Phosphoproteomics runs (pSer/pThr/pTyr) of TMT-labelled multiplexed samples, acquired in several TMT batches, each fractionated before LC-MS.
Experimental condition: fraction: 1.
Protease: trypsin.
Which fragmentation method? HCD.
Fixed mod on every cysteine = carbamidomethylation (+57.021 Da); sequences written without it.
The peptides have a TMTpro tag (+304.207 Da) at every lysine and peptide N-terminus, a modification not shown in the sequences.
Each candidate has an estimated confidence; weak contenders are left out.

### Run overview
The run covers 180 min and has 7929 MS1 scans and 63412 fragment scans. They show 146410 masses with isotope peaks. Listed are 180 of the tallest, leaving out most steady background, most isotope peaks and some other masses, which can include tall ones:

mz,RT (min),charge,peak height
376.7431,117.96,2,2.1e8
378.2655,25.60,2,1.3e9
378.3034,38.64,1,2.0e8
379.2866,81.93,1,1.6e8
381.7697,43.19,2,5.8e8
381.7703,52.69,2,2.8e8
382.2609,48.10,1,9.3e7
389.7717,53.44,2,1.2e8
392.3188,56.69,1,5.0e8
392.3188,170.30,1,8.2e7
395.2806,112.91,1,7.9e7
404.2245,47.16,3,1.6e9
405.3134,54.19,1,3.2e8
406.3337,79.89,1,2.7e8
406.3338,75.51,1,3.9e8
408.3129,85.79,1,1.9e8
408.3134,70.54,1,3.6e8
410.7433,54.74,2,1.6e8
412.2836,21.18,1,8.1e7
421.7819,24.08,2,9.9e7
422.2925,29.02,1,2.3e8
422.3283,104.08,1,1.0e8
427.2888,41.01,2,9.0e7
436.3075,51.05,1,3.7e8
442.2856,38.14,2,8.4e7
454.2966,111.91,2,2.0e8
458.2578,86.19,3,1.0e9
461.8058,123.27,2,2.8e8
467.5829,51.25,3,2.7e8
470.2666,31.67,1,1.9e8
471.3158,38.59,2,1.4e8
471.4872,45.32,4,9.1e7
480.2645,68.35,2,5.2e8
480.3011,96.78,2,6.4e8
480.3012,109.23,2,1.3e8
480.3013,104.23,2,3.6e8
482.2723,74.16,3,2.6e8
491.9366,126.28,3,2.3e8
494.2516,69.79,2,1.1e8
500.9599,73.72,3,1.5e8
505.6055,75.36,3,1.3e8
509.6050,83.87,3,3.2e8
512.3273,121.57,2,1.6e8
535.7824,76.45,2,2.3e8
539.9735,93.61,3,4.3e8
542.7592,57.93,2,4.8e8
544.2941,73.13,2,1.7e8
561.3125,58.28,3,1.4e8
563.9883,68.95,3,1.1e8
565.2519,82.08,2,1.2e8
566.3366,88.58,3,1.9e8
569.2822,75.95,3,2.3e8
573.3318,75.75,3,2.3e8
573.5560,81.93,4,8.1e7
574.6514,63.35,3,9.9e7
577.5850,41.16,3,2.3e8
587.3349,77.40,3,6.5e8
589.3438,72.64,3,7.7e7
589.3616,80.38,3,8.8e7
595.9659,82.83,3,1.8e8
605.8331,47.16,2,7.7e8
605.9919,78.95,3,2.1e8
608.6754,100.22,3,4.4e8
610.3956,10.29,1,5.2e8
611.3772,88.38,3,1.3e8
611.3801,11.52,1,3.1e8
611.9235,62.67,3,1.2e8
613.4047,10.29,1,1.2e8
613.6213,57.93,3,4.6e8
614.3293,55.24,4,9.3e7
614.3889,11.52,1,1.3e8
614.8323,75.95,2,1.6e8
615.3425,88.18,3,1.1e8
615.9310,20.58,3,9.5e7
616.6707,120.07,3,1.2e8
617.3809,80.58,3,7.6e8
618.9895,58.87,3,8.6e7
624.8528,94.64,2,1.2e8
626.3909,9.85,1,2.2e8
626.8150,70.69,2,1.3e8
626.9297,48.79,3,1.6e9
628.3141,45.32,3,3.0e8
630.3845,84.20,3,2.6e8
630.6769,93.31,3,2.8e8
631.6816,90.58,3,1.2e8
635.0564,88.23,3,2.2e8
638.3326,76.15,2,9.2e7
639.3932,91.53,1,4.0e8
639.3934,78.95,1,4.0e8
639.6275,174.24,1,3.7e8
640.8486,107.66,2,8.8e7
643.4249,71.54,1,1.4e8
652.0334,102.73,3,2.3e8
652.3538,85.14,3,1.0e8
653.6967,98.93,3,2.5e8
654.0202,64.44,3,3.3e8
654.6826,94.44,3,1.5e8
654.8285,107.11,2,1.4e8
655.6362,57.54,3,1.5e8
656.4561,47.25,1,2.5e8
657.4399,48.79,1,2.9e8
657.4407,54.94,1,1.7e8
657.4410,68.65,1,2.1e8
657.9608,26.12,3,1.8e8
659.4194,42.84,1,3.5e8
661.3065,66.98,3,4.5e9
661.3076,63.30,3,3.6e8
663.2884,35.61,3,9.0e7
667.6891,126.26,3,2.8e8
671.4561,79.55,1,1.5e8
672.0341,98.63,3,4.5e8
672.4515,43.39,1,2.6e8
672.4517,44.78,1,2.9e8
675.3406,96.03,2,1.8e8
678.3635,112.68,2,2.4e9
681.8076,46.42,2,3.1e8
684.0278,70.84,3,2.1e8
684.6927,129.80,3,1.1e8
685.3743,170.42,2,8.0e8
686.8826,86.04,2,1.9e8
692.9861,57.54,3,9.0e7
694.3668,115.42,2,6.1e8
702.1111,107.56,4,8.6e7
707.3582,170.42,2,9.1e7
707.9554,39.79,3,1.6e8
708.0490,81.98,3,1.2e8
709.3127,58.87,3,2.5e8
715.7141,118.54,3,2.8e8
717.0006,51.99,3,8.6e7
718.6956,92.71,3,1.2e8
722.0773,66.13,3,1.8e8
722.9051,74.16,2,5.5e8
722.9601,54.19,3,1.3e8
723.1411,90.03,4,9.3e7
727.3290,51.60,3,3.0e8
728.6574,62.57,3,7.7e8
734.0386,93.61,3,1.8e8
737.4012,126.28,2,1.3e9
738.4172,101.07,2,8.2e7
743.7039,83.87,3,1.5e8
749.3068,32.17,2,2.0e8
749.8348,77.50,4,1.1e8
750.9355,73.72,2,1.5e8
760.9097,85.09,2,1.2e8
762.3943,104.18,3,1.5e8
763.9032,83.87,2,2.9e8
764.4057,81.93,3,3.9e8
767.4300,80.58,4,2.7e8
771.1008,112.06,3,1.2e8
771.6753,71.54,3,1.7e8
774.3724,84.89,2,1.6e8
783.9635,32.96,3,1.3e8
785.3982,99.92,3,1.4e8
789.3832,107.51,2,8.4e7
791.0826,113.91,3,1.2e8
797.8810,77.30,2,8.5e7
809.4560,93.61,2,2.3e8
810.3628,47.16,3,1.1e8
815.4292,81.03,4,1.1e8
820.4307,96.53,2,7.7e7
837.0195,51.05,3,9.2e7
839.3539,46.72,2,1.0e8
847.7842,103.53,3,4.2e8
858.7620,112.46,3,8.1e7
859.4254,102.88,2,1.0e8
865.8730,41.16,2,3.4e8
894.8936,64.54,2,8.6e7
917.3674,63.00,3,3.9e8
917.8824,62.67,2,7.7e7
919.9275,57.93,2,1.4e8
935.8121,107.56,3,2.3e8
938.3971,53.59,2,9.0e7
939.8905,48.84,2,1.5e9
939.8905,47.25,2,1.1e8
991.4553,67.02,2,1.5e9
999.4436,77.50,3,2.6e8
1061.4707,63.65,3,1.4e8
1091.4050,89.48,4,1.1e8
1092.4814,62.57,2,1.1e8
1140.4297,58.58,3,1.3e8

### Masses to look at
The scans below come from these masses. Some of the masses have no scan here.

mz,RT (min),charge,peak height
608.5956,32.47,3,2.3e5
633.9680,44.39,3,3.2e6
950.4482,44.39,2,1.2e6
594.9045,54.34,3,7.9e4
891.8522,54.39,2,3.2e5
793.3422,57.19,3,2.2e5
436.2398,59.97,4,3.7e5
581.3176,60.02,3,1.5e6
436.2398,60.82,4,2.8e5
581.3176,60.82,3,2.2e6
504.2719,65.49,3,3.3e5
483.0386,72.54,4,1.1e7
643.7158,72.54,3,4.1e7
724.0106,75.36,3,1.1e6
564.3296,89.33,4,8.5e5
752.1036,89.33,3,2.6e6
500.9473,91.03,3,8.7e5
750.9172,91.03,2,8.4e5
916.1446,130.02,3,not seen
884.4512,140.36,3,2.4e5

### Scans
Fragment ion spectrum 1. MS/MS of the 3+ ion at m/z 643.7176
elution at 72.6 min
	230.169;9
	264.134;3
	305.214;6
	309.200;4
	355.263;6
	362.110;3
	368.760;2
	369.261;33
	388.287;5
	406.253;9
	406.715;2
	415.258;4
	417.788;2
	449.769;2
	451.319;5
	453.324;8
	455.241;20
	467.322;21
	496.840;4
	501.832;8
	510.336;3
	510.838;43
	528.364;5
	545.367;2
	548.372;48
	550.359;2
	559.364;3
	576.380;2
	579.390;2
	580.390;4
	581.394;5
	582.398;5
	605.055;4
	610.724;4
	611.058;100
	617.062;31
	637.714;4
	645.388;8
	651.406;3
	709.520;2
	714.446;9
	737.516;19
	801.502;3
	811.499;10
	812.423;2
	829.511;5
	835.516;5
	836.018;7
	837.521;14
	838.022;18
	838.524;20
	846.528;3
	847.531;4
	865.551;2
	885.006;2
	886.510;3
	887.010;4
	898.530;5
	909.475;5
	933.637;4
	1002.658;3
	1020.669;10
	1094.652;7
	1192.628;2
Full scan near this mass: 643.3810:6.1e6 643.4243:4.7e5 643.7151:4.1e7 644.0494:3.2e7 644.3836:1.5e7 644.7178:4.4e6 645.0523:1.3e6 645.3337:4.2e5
ID: KPVSPPS(ph)PK
Assignment confidence: confident
Annotated peaks: {"451.319": "y1", "548.372": "y2", "812.423": "y4", "406.715": "y4(2+)", "909.475": "y5", "455.241": "y5(2+)", "1192.628": "y8", "737.516": "b1", "369.261": "b1(2+)", "417.788": "b2(2+)", "933.637": "b3", "467.322": "b3(2+)", "1020.669": "b4", "510.838": "b4(2+)", "559.364": "b5(2+)", "309.200": "y3-H3PO4(2+)", "714.446": "y4-H3PO4", "811.499": "y5-H3PO4", "406.253": "y5-H3PO4(2+)", "898.530": "y6-H3PO4", "449.769": "y6-H3PO4(2+)", "1094.652": "y8-H3PO4", "1002.658": "b4-H2O", "501.832": "b4-H2O(2+)", "550.359": "b5-H2O(2+)", "709.520": "a1", "611.058": "p-H3PO4(3+)", "637.714": "p-H2O(3+)", "362.110": "internal-PPS(ph)", "305.214": "whole tag"}

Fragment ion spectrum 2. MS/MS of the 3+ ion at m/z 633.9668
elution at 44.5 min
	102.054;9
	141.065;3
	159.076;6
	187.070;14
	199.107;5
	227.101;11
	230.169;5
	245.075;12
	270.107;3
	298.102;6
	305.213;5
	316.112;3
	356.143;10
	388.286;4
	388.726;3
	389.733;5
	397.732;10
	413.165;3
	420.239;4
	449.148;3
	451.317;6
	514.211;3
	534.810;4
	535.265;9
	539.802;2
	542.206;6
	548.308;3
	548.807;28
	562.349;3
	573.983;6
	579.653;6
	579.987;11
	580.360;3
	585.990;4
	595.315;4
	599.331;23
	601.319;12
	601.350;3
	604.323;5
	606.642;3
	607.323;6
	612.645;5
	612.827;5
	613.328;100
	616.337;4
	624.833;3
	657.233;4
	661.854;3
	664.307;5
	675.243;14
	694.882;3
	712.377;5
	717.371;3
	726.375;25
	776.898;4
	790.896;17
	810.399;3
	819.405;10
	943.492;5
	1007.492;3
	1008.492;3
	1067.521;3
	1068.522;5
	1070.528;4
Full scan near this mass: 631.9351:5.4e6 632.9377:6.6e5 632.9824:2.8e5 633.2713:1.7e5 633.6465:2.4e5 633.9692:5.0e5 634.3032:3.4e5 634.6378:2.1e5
ID: DDEKEPEEGED
Assignment confidence: confident
Annotated peaks: {"449.148": "y4", "675.243": "y6", "420.239": "b1", "535.265": "b2", "664.307": "b3", "548.807": "b4(2+)", "613.328": "b5(2+)", "661.854": "b6(2+)", "726.375": "b7(2+)", "790.896": "b8(2+)", "819.405": "b9(2+)", "245.075": "y2-H2O", "657.233": "y6-H2O", "539.802": "b4-H2O(2+)", "604.323": "b5-H2O(2+)", "717.371": "b7-H2O(2+)", "810.399": "b9-H2O(2+)", "159.076": "internal-EG-CO", "187.070": "internal-EG", "199.107": "internal-EP-CO", "227.101": "internal-EP", "298.102": "internal-EEG-H2O", "316.112": "internal-EEG", "356.143": "internal-EPE", "413.165": "internal-PEEG", "542.206": "internal-PEEGE", "562.349": "internal-EK", "102.054": "Imm-E", "305.213": "whole tag"}

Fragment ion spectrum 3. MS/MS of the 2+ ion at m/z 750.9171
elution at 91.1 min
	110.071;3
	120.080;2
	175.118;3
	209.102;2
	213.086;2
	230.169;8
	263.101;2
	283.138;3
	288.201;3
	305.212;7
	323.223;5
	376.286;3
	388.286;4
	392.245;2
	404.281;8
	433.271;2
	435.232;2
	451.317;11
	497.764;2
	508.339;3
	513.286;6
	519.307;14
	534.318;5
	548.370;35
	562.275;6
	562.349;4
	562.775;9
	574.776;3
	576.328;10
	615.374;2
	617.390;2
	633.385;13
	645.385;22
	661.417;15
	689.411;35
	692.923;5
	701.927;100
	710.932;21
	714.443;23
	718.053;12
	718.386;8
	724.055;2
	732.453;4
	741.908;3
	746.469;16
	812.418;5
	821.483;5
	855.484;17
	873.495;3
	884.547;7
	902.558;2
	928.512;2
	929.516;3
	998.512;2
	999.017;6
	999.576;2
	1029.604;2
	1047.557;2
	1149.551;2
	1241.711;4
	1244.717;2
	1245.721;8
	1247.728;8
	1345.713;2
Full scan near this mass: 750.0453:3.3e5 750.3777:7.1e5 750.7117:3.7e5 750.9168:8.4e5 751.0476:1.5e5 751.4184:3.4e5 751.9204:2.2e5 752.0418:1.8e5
ID: VDGLPS(ph)PK
Assignment confidence: confident
Annotated peaks: {"451.317": "y1", "548.370": "y2", "812.418": "y4", "404.281": "b1", "519.307": "b2", "576.328": "b3", "689.411": "b4", "617.390": "y3-H3PO4", "714.443": "y4-H3PO4", "884.547": "y6-H3PO4", "999.576": "y7-H3PO4", "855.484": "b6-H3PO4", "376.286": "a1", "661.417": "a4", "701.927": "p-H3PO4(2+)", "741.908": "p-H2O(2+)", "305.212": "whole tag"}

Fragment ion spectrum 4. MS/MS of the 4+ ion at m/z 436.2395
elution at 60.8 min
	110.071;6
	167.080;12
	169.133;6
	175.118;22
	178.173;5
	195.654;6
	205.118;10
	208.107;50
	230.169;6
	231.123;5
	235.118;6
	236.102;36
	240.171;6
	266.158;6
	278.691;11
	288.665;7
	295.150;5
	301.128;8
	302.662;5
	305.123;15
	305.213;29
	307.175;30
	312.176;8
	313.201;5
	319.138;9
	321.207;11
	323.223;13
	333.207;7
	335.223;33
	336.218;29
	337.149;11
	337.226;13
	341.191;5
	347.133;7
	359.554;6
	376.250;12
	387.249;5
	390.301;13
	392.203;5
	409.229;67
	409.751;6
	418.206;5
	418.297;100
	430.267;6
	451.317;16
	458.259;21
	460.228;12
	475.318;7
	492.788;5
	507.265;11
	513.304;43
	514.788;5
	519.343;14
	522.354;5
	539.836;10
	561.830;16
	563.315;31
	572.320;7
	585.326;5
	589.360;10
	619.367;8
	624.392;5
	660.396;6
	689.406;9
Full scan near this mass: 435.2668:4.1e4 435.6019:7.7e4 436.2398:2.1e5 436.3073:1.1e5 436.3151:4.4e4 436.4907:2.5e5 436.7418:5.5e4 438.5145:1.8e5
ID: LTPSRPS(ph)PLPHR
Assignment confidence: confident
Annotated peaks: {"175.118": "y1", "312.176": "y2", "409.229": "y3", "205.118": "y3(2+)", "619.367": "y5", "418.297": "b1", "519.343": "b2", "430.267": "b5(2+)", "295.150": "y2-NH3", "392.203": "y3-NH3", "514.788": "y9-H3PO4(2+)", "563.315": "y10-H3PO4(2+)", "513.304": "b7-H3PO4(2+)", "561.830": "b8-H3PO4(2+)", "390.301": "a1", "341.191": "internal-PSR", "110.071": "Imm-H", "305.213": "whole tag"}

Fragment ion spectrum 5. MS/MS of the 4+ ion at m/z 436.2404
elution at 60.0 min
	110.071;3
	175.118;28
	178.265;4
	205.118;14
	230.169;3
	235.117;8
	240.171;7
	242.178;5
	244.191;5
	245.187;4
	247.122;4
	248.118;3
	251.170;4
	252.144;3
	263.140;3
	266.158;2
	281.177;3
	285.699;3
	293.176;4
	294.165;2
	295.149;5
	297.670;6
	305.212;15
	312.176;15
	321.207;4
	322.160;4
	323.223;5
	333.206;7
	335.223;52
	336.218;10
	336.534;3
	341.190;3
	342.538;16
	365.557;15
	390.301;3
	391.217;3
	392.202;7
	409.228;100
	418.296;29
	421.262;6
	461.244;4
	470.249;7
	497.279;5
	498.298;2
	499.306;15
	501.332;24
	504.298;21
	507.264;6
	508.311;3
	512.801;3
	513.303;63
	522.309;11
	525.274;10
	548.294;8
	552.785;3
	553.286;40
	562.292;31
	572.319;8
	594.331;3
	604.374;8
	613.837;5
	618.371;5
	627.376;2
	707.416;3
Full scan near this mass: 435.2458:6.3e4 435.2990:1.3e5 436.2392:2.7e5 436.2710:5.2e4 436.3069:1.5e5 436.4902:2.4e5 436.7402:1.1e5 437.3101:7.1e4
The same precursor as scan 4. A modification may sit on another residue here, which would move the fragments between the two sites. Recurring here: scan 4's b1, y1, y2, y3 and y3(2+).
ID: LT(ph)PSRPSPLPHR
Assignment confidence: probable
Annotated peaks: {"175.118": "y1", "312.176": "y2", "409.228": "y3", "205.118": "y3(2+)", "522.309": "y4", "572.319": "y10(2+)", "418.296": "b1", "470.249": "b5(2+)", "562.292": "b7(2+)", "294.165": "y2-H2O", "295.149": "y2-NH3", "391.217": "y3-H2O", "392.202": "y3-NH3", "504.298": "y4-H2O", "613.837": "y11-H3PO4(2+)", "501.332": "b2-H3PO4", "421.262": "b5-H3PO4(2+)", "461.244": "b5-H2O(2+)", "513.303": "b7-H3PO4(2+)", "553.286": "b7-H2O(2+)", "618.371": "b9-H3PO4(2+)", "390.301": "a1", "235.117": "internal-PH", "341.190": "internal-PSR", "525.274": "internal-PSRPS", "110.071": "Imm-H", "305.212": "whole tag"}

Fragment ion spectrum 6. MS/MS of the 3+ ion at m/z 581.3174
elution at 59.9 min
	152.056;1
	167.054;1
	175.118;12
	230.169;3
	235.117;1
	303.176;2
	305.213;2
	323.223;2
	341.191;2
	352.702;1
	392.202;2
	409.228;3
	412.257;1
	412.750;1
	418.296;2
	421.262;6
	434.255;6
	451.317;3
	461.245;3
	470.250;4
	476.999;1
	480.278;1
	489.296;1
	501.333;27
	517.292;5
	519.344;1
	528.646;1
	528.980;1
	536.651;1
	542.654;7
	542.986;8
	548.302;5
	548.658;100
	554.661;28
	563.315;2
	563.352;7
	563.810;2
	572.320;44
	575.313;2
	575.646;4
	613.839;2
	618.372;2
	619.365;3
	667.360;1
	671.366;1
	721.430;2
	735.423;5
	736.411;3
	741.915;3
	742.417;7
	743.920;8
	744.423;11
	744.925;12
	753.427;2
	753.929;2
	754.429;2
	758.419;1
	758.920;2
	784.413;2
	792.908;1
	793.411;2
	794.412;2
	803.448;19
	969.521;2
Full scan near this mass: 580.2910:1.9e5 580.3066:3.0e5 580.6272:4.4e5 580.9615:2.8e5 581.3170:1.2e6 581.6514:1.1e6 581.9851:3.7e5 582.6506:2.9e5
Same neutral mass as scan 4, in a different charge state. A modification may sit on another residue here, which would move the fragments between the two sites. Shared peaks include that scan's b1, y1, y3 and y5.
ID: LT(ph)PSRPSPLPHR
Assignment confidence: likely
Also possible: LTPS(ph)RPSPLPHR (unlikely)
The doubt is over which residue is modified.
Annotated peaks, assuming the first: {"175.118": "y1", "409.228": "y3", "619.365": "y5", "803.448": "y7", "480.278": "y8(2+)", "572.320": "y10(2+)", "418.296": "b1", "470.250": "b5(2+)", "667.360": "b9(2+)", "784.413": "b11(2+)", "392.202": "y3-NH3", "563.315": "y10-H2O(2+)", "563.810": "y10-NH3(2+)", "613.839": "y11-H3PO4(2+)", "501.333": "b2-H3PO4", "421.262": "b5-H3PO4(2+)", "461.245": "b5-H2O(2+)", "618.372": "b9-H3PO4(2+)", "735.423": "b11-H3PO4(2+)", "548.658": "p-H3PO4(3+)", "575.313": "p-H2O(3+)", "575.646": "p-NH3(3+)", "235.117": "internal-PH", "341.191": "internal-PSR", "305.213": "whole tag"}

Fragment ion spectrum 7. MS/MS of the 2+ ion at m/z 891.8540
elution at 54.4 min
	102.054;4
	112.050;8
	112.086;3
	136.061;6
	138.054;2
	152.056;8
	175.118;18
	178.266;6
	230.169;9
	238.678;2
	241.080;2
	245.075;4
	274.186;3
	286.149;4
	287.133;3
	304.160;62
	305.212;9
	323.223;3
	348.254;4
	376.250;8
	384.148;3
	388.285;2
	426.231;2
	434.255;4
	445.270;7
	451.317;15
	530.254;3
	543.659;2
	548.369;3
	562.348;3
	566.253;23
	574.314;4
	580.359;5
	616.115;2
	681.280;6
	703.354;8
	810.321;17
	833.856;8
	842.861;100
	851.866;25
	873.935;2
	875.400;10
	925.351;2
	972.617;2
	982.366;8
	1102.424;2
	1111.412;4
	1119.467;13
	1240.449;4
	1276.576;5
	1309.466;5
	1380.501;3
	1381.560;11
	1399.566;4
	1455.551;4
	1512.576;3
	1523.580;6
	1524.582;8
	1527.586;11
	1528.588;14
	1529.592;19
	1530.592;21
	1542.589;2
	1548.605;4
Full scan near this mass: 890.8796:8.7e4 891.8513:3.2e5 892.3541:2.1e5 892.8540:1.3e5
ID: AS(ph)EEGDEDFDER
Assignment confidence: confident
Annotated peaks: {"175.118": "y1", "304.160": "y2", "566.253": "y4", "681.280": "y5", "810.321": "y6", "925.351": "y7", "982.366": "y8", "1111.412": "y9", "1240.449": "y10", "376.250": "b1", "1102.424": "b7", "286.149": "y2-H2O", "287.133": "y2-NH3", "1309.466": "y11-H3PO4", "445.270": "b2-H3PO4", "574.314": "b3-H3PO4", "703.354": "b4-H3PO4", "875.400": "b6-H3PO4", "1119.467": "b8-H3PO4", "1381.560": "b10-H3PO4", "348.254": "a1", "842.861": "p-H3PO4(2+)", "245.075": "internal-DE", "102.054": "Imm-E", "112.086": "Imm-R-NH3", "305.212": "whole tag"}

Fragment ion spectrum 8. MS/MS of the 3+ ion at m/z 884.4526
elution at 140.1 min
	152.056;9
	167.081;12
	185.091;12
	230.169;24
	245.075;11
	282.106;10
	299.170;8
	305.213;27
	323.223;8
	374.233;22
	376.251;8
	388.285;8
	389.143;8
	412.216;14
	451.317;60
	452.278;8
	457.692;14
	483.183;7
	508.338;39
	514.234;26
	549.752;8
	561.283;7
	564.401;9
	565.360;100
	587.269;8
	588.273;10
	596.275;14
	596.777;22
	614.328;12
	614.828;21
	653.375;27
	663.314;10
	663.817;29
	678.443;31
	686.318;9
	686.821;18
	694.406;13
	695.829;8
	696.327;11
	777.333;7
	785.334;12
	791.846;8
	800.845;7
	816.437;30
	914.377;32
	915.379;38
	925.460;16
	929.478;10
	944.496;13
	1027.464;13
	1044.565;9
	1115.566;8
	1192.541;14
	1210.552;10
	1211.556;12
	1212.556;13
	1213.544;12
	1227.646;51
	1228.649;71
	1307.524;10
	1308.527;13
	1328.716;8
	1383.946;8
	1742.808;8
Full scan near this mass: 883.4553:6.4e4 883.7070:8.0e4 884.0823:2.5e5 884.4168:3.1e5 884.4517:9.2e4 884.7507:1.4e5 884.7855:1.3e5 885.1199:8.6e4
ID: S(ph)PTDEIANLVPSVQYSDK
Assignment confidence: probable
Annotated peaks: {"451.317": "y1", "653.375": "y3", "816.437": "y4", "944.496": "y5", "1227.646": "y8", "614.328": "y8(2+)", "785.334": "b4", "914.377": "b5", "1027.464": "b6", "929.478": "b6-H3PO4", "299.170": "internal-IAN", "412.216": "internal-PSVQ", "305.213": "whole tag", "1228.649": "y8+i"}

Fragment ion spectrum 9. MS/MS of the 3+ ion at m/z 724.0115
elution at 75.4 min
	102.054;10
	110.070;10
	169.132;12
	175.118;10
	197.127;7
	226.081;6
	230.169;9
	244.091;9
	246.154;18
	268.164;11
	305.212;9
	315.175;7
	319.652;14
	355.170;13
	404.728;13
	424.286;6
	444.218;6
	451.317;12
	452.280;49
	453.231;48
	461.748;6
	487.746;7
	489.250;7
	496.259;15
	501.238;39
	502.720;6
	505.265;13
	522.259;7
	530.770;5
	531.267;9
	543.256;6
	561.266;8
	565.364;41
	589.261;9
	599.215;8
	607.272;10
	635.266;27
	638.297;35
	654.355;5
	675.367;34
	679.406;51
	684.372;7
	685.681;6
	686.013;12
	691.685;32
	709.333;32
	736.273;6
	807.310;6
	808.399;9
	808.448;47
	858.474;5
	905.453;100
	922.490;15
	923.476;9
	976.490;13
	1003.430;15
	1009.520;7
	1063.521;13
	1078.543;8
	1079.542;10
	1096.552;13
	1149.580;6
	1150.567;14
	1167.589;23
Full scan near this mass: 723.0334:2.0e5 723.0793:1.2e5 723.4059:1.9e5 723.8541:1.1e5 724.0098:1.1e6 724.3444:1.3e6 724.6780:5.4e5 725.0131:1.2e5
ID: FLNENSSAPVAHGES(ph)AR
Assignment confidence: confident
Annotated peaks: {"175.118": "y1", "246.154": "y2", "599.215": "y5", "736.273": "y6", "807.310": "y7", "1003.430": "y9", "452.280": "b1", "565.364": "b2", "679.406": "b3", "808.448": "b4", "922.490": "b5", "1009.520": "b6", "1096.552": "b7", "1167.589": "b8", "315.175": "y3-H3PO4", "444.218": "y4-H3PO4", "501.238": "y5-H3PO4", "638.297": "y6-H3PO4", "319.652": "y6-H3PO4(2+)", "709.333": "y7-H3PO4", "355.170": "y7-H3PO4(2+)", "808.399": "y8-H3PO4", "453.231": "y9-H3PO4(2+)", "976.490": "y10-H3PO4", "1063.521": "y11-H3PO4", "1078.543": "b7-H2O", "1149.580": "b8-H2O", "1150.567": "b8-NH3", "424.286": "a1", "169.132": "internal-PV-CO", "197.127": "internal-PV", "226.081": "internal-NE-H2O", "244.091": "internal-NE", "268.164": "internal-APV", "102.054": "Imm-E", "110.070": "Imm-H", "305.212": "whole tag", "1079.542": "b7-H2O+i"}

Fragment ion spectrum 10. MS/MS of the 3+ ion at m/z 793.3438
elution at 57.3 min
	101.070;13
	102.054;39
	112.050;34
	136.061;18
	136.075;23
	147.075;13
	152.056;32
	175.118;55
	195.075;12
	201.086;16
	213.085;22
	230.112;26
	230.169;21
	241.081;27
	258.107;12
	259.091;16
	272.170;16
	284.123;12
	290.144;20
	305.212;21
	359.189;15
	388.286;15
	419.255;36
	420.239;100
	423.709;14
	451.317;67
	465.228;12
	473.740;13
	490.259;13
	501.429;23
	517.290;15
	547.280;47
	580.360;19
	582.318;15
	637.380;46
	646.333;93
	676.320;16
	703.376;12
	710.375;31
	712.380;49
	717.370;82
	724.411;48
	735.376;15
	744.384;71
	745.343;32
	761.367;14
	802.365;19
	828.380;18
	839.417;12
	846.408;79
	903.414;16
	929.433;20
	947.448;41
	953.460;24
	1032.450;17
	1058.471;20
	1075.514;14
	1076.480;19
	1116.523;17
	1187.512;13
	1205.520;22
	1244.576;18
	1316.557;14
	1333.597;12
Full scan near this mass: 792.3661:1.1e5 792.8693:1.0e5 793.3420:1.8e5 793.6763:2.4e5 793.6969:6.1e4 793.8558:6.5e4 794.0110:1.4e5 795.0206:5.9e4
ID: DPEAETQEETTS(ph)EGSIDR
Assignment confidence: probable
Annotated peaks: {"175.118": "y1", "290.144": "y2", "490.259": "y4", "547.280": "y5", "676.320": "y6", "420.239": "b1", "517.290": "b2", "646.333": "b3", "717.370": "b4", "846.408": "b5", "1075.514": "b7", "1333.597": "b9", "745.343": "y7-H3PO4", "1076.480": "y10-H3PO4", "1205.520": "y11-H3PO4", "101.070": "Imm-Q", "102.054": "Imm-E", "305.212": "whole tag"}

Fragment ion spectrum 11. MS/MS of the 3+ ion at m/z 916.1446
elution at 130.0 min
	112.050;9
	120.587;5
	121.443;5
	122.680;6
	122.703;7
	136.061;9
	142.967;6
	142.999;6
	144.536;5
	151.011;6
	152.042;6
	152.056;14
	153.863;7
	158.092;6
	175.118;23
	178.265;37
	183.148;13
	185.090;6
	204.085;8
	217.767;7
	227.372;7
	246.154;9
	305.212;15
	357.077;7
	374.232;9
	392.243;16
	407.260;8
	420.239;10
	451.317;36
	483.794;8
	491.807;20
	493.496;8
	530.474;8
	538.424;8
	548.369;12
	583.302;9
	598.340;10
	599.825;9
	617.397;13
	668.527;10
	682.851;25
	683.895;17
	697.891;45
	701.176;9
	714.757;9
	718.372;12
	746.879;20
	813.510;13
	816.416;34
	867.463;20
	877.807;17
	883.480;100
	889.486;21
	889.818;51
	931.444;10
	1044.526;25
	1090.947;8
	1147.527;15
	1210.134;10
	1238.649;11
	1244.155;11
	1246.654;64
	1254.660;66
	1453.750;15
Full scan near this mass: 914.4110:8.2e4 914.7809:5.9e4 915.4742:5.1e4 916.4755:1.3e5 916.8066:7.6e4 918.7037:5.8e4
ID: VGRPS(ph)NIGQAQPIIDQLAEEAR
Assignment confidence: confident
Annotated peaks: {"175.118": "y1", "246.154": "y2", "816.416": "y7", "931.444": "y8", "1044.526": "y9", "1254.660": "y11", "1453.750": "y13", "617.397": "b3", "583.302": "b8(2+)", "682.851": "b10(2+)", "746.879": "b11(2+)", "158.092": "y1-NH3", "718.372": "y13-H2O(2+)", "867.463": "y16-H2O(2+)", "392.243": "b5-H3PO4(2+)", "598.340": "b9-H3PO4(2+)", "697.891": "b11-H3PO4(2+)", "883.480": "p-H3PO4(3+)", "305.212": "whole tag"}

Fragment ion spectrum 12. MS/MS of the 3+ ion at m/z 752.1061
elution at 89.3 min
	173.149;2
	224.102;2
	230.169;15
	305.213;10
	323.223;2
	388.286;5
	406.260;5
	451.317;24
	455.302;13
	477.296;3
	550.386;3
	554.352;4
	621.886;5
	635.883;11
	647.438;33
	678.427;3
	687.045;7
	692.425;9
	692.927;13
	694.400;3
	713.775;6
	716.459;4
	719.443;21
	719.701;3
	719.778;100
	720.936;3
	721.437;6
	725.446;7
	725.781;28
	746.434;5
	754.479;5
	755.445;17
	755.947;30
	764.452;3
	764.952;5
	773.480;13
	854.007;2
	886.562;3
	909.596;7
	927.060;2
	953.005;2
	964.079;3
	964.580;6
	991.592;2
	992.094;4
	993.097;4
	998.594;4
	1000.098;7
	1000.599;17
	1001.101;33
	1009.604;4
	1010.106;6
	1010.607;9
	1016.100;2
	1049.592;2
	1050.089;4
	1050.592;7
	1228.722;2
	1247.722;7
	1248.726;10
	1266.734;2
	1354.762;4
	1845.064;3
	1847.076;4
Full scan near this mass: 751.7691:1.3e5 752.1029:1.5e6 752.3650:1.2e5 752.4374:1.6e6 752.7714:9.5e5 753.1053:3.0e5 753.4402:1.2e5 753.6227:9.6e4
ID: TAKPTYLGS(ph)PVK
Assignment confidence: confident
Annotated peaks: {"451.317": "y1", "550.386": "y2", "647.438": "y3", "406.260": "b1", "477.296": "b2", "909.596": "b3", "455.302": "b3(2+)", "554.352": "b5(2+)", "635.883": "b6(2+)", "692.425": "b7(2+)", "720.936": "b8(2+)", "716.459": "y4-H3PO4", "773.480": "y5-H3PO4", "886.562": "y6-H3PO4", "1247.722": "y9-H3PO4", "755.445": "b9-H3PO4(2+)", "719.443": "p-H3PO4(3+)", "305.213": "whole tag", "692.927": "b7(2+)+i", "755.947": "b9-H3PO4(2+)+i", "1248.726": "y9-H3PO4+i"}

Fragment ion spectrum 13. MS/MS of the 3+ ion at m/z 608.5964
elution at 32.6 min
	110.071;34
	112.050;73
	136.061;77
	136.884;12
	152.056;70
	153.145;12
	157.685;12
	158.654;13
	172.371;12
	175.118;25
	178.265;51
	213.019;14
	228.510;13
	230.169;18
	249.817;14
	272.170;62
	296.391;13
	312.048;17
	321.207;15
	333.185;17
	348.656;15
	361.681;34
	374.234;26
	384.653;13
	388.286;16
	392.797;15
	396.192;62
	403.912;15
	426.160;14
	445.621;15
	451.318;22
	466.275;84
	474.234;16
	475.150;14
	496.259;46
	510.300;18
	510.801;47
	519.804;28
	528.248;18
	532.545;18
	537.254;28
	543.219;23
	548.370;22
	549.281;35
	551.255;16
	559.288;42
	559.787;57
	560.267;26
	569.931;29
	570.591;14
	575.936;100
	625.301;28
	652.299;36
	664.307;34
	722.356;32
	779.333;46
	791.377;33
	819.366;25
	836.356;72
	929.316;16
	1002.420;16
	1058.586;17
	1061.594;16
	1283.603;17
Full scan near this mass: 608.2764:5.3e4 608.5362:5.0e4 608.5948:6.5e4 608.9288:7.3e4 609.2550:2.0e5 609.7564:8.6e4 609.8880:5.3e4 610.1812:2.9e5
ID: EDDDGVS(ph)PESHPR
Assignment confidence: confident
Annotated peaks: {"175.118": "y1", "272.170": "y2", "496.259": "y4", "625.301": "y5", "722.356": "y6", "361.681": "y6(2+)", "549.281": "b2", "664.307": "b3", "779.333": "b4", "836.356": "b5", "791.377": "y7-H3PO4", "396.192": "y7-H3PO4(2+)", "474.234": "y9-H3PO4(2+)", "575.936": "p-H3PO4(3+)", "110.071": "Imm-H"}

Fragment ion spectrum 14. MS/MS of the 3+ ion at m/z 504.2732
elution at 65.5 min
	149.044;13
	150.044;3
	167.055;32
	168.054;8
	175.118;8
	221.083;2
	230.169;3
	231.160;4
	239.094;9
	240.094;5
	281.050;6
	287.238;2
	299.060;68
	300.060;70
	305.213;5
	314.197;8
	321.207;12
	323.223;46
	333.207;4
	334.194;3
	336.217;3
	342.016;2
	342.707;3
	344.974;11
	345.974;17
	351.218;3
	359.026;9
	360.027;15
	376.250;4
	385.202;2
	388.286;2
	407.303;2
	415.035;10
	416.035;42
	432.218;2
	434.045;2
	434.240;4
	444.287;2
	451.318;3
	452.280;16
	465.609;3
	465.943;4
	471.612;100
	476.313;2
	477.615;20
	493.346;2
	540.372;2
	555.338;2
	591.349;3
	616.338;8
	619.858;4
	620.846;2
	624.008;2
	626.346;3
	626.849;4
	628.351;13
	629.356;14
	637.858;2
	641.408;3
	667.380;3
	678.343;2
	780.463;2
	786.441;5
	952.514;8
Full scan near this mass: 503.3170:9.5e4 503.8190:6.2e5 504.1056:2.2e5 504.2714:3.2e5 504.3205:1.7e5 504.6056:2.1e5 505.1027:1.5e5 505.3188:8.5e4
ID: RPS(ph)GLLAQER
Assignment confidence: probable
Annotated peaks: {"175.118": "y1", "432.218": "y3", "616.338": "y5", "786.441": "y7", "231.160": "b1(2+)", "952.514": "y9-H3PO4", "314.197": "b3-H3PO4(2+)", "342.707": "b4-H3PO4(2+)", "555.338": "b8-H3PO4(2+)", "619.858": "b9-H3PO4(2+)", "471.612": "p-H3PO4(3+)", "305.213": "whole tag"}

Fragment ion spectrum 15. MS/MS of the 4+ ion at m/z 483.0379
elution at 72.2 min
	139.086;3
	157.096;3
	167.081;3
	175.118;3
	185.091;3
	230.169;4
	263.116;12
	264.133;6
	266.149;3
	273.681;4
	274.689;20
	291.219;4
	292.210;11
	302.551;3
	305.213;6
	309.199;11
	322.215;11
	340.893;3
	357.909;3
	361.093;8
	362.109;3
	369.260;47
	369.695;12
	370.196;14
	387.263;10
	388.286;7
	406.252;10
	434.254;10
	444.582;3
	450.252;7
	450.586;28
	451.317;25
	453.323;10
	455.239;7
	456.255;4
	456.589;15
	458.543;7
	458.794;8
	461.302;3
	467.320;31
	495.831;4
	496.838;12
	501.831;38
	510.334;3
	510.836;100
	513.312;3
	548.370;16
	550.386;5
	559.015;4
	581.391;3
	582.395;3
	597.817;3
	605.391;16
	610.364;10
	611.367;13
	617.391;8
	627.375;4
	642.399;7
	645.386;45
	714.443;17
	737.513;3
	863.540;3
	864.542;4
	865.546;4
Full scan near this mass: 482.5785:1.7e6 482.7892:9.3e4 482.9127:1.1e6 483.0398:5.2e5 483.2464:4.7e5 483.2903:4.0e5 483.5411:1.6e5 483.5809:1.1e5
Same neutral mass as scan 1, in a different charge state and at about the same time. The peaks in common include that scan's b1, b1(2+), b3(2+), b4(2+), y1, y2 and y5(2+).
ID: KPVSPPS(ph)PK
Assignment confidence: confident
Annotated peaks: {"451.317": "y1", "548.370": "y2", "274.689": "y2(2+)", "455.239": "y5(2+)", "737.513": "b1", "369.260": "b1(2+)", "467.320": "b3(2+)", "510.836": "b4(2+)", "617.391": "y3-H3PO4", "309.199": "y3-H3PO4(2+)", "714.443": "y4-H3PO4", "406.252": "y5-H3PO4(2+)", "501.831": "b4-H2O(2+)", "642.399": "b7-H3PO4(2+)", "458.543": "p-H3PO4(4+)", "157.096": "internal-SP-CO", "167.081": "internal-SP-H2O", "185.091": "internal-SP", "362.109": "internal-PPS(ph)", "305.213": "whole tag", "458.794": "p-H3PO4(4+)+i"}

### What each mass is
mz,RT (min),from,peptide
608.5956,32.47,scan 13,EDDDGVS(ph)PESHPR
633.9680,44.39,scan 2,DDEKEPEEGED
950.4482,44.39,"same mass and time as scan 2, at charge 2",DDEKEPEEGED
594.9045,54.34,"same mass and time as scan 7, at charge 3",AS(ph)EEGDEDFDER
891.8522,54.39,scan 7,AS(ph)EEGDEDFDER
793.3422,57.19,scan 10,DPEAETQEETTS(ph)EGSIDR
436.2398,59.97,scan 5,LT(ph)PSRPSPLPHR
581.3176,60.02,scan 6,LT(ph)PSRPSPLPHR (site uncertain)
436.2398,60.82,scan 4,LTPSRPS(ph)PLPHR
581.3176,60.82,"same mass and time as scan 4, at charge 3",LTPSRPS(ph)PLPHR
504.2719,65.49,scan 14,RPS(ph)GLLAQER
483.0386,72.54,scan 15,KPVSPPS(ph)PK
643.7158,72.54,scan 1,KPVSPPS(ph)PK
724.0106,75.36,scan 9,FLNENSSAPVAHGES(ph)AR
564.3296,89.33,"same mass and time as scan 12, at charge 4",TAKPTYLGS(ph)PVK
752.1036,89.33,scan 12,TAKPTYLGS(ph)PVK
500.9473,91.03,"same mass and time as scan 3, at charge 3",VDGLPS(ph)PK
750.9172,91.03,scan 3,VDGLPS(ph)PK
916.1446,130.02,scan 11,VGRPS(ph)NIGQAQPIIDQLAEEAR
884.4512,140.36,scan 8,S(ph)PTDEIANLVPSVQYSDK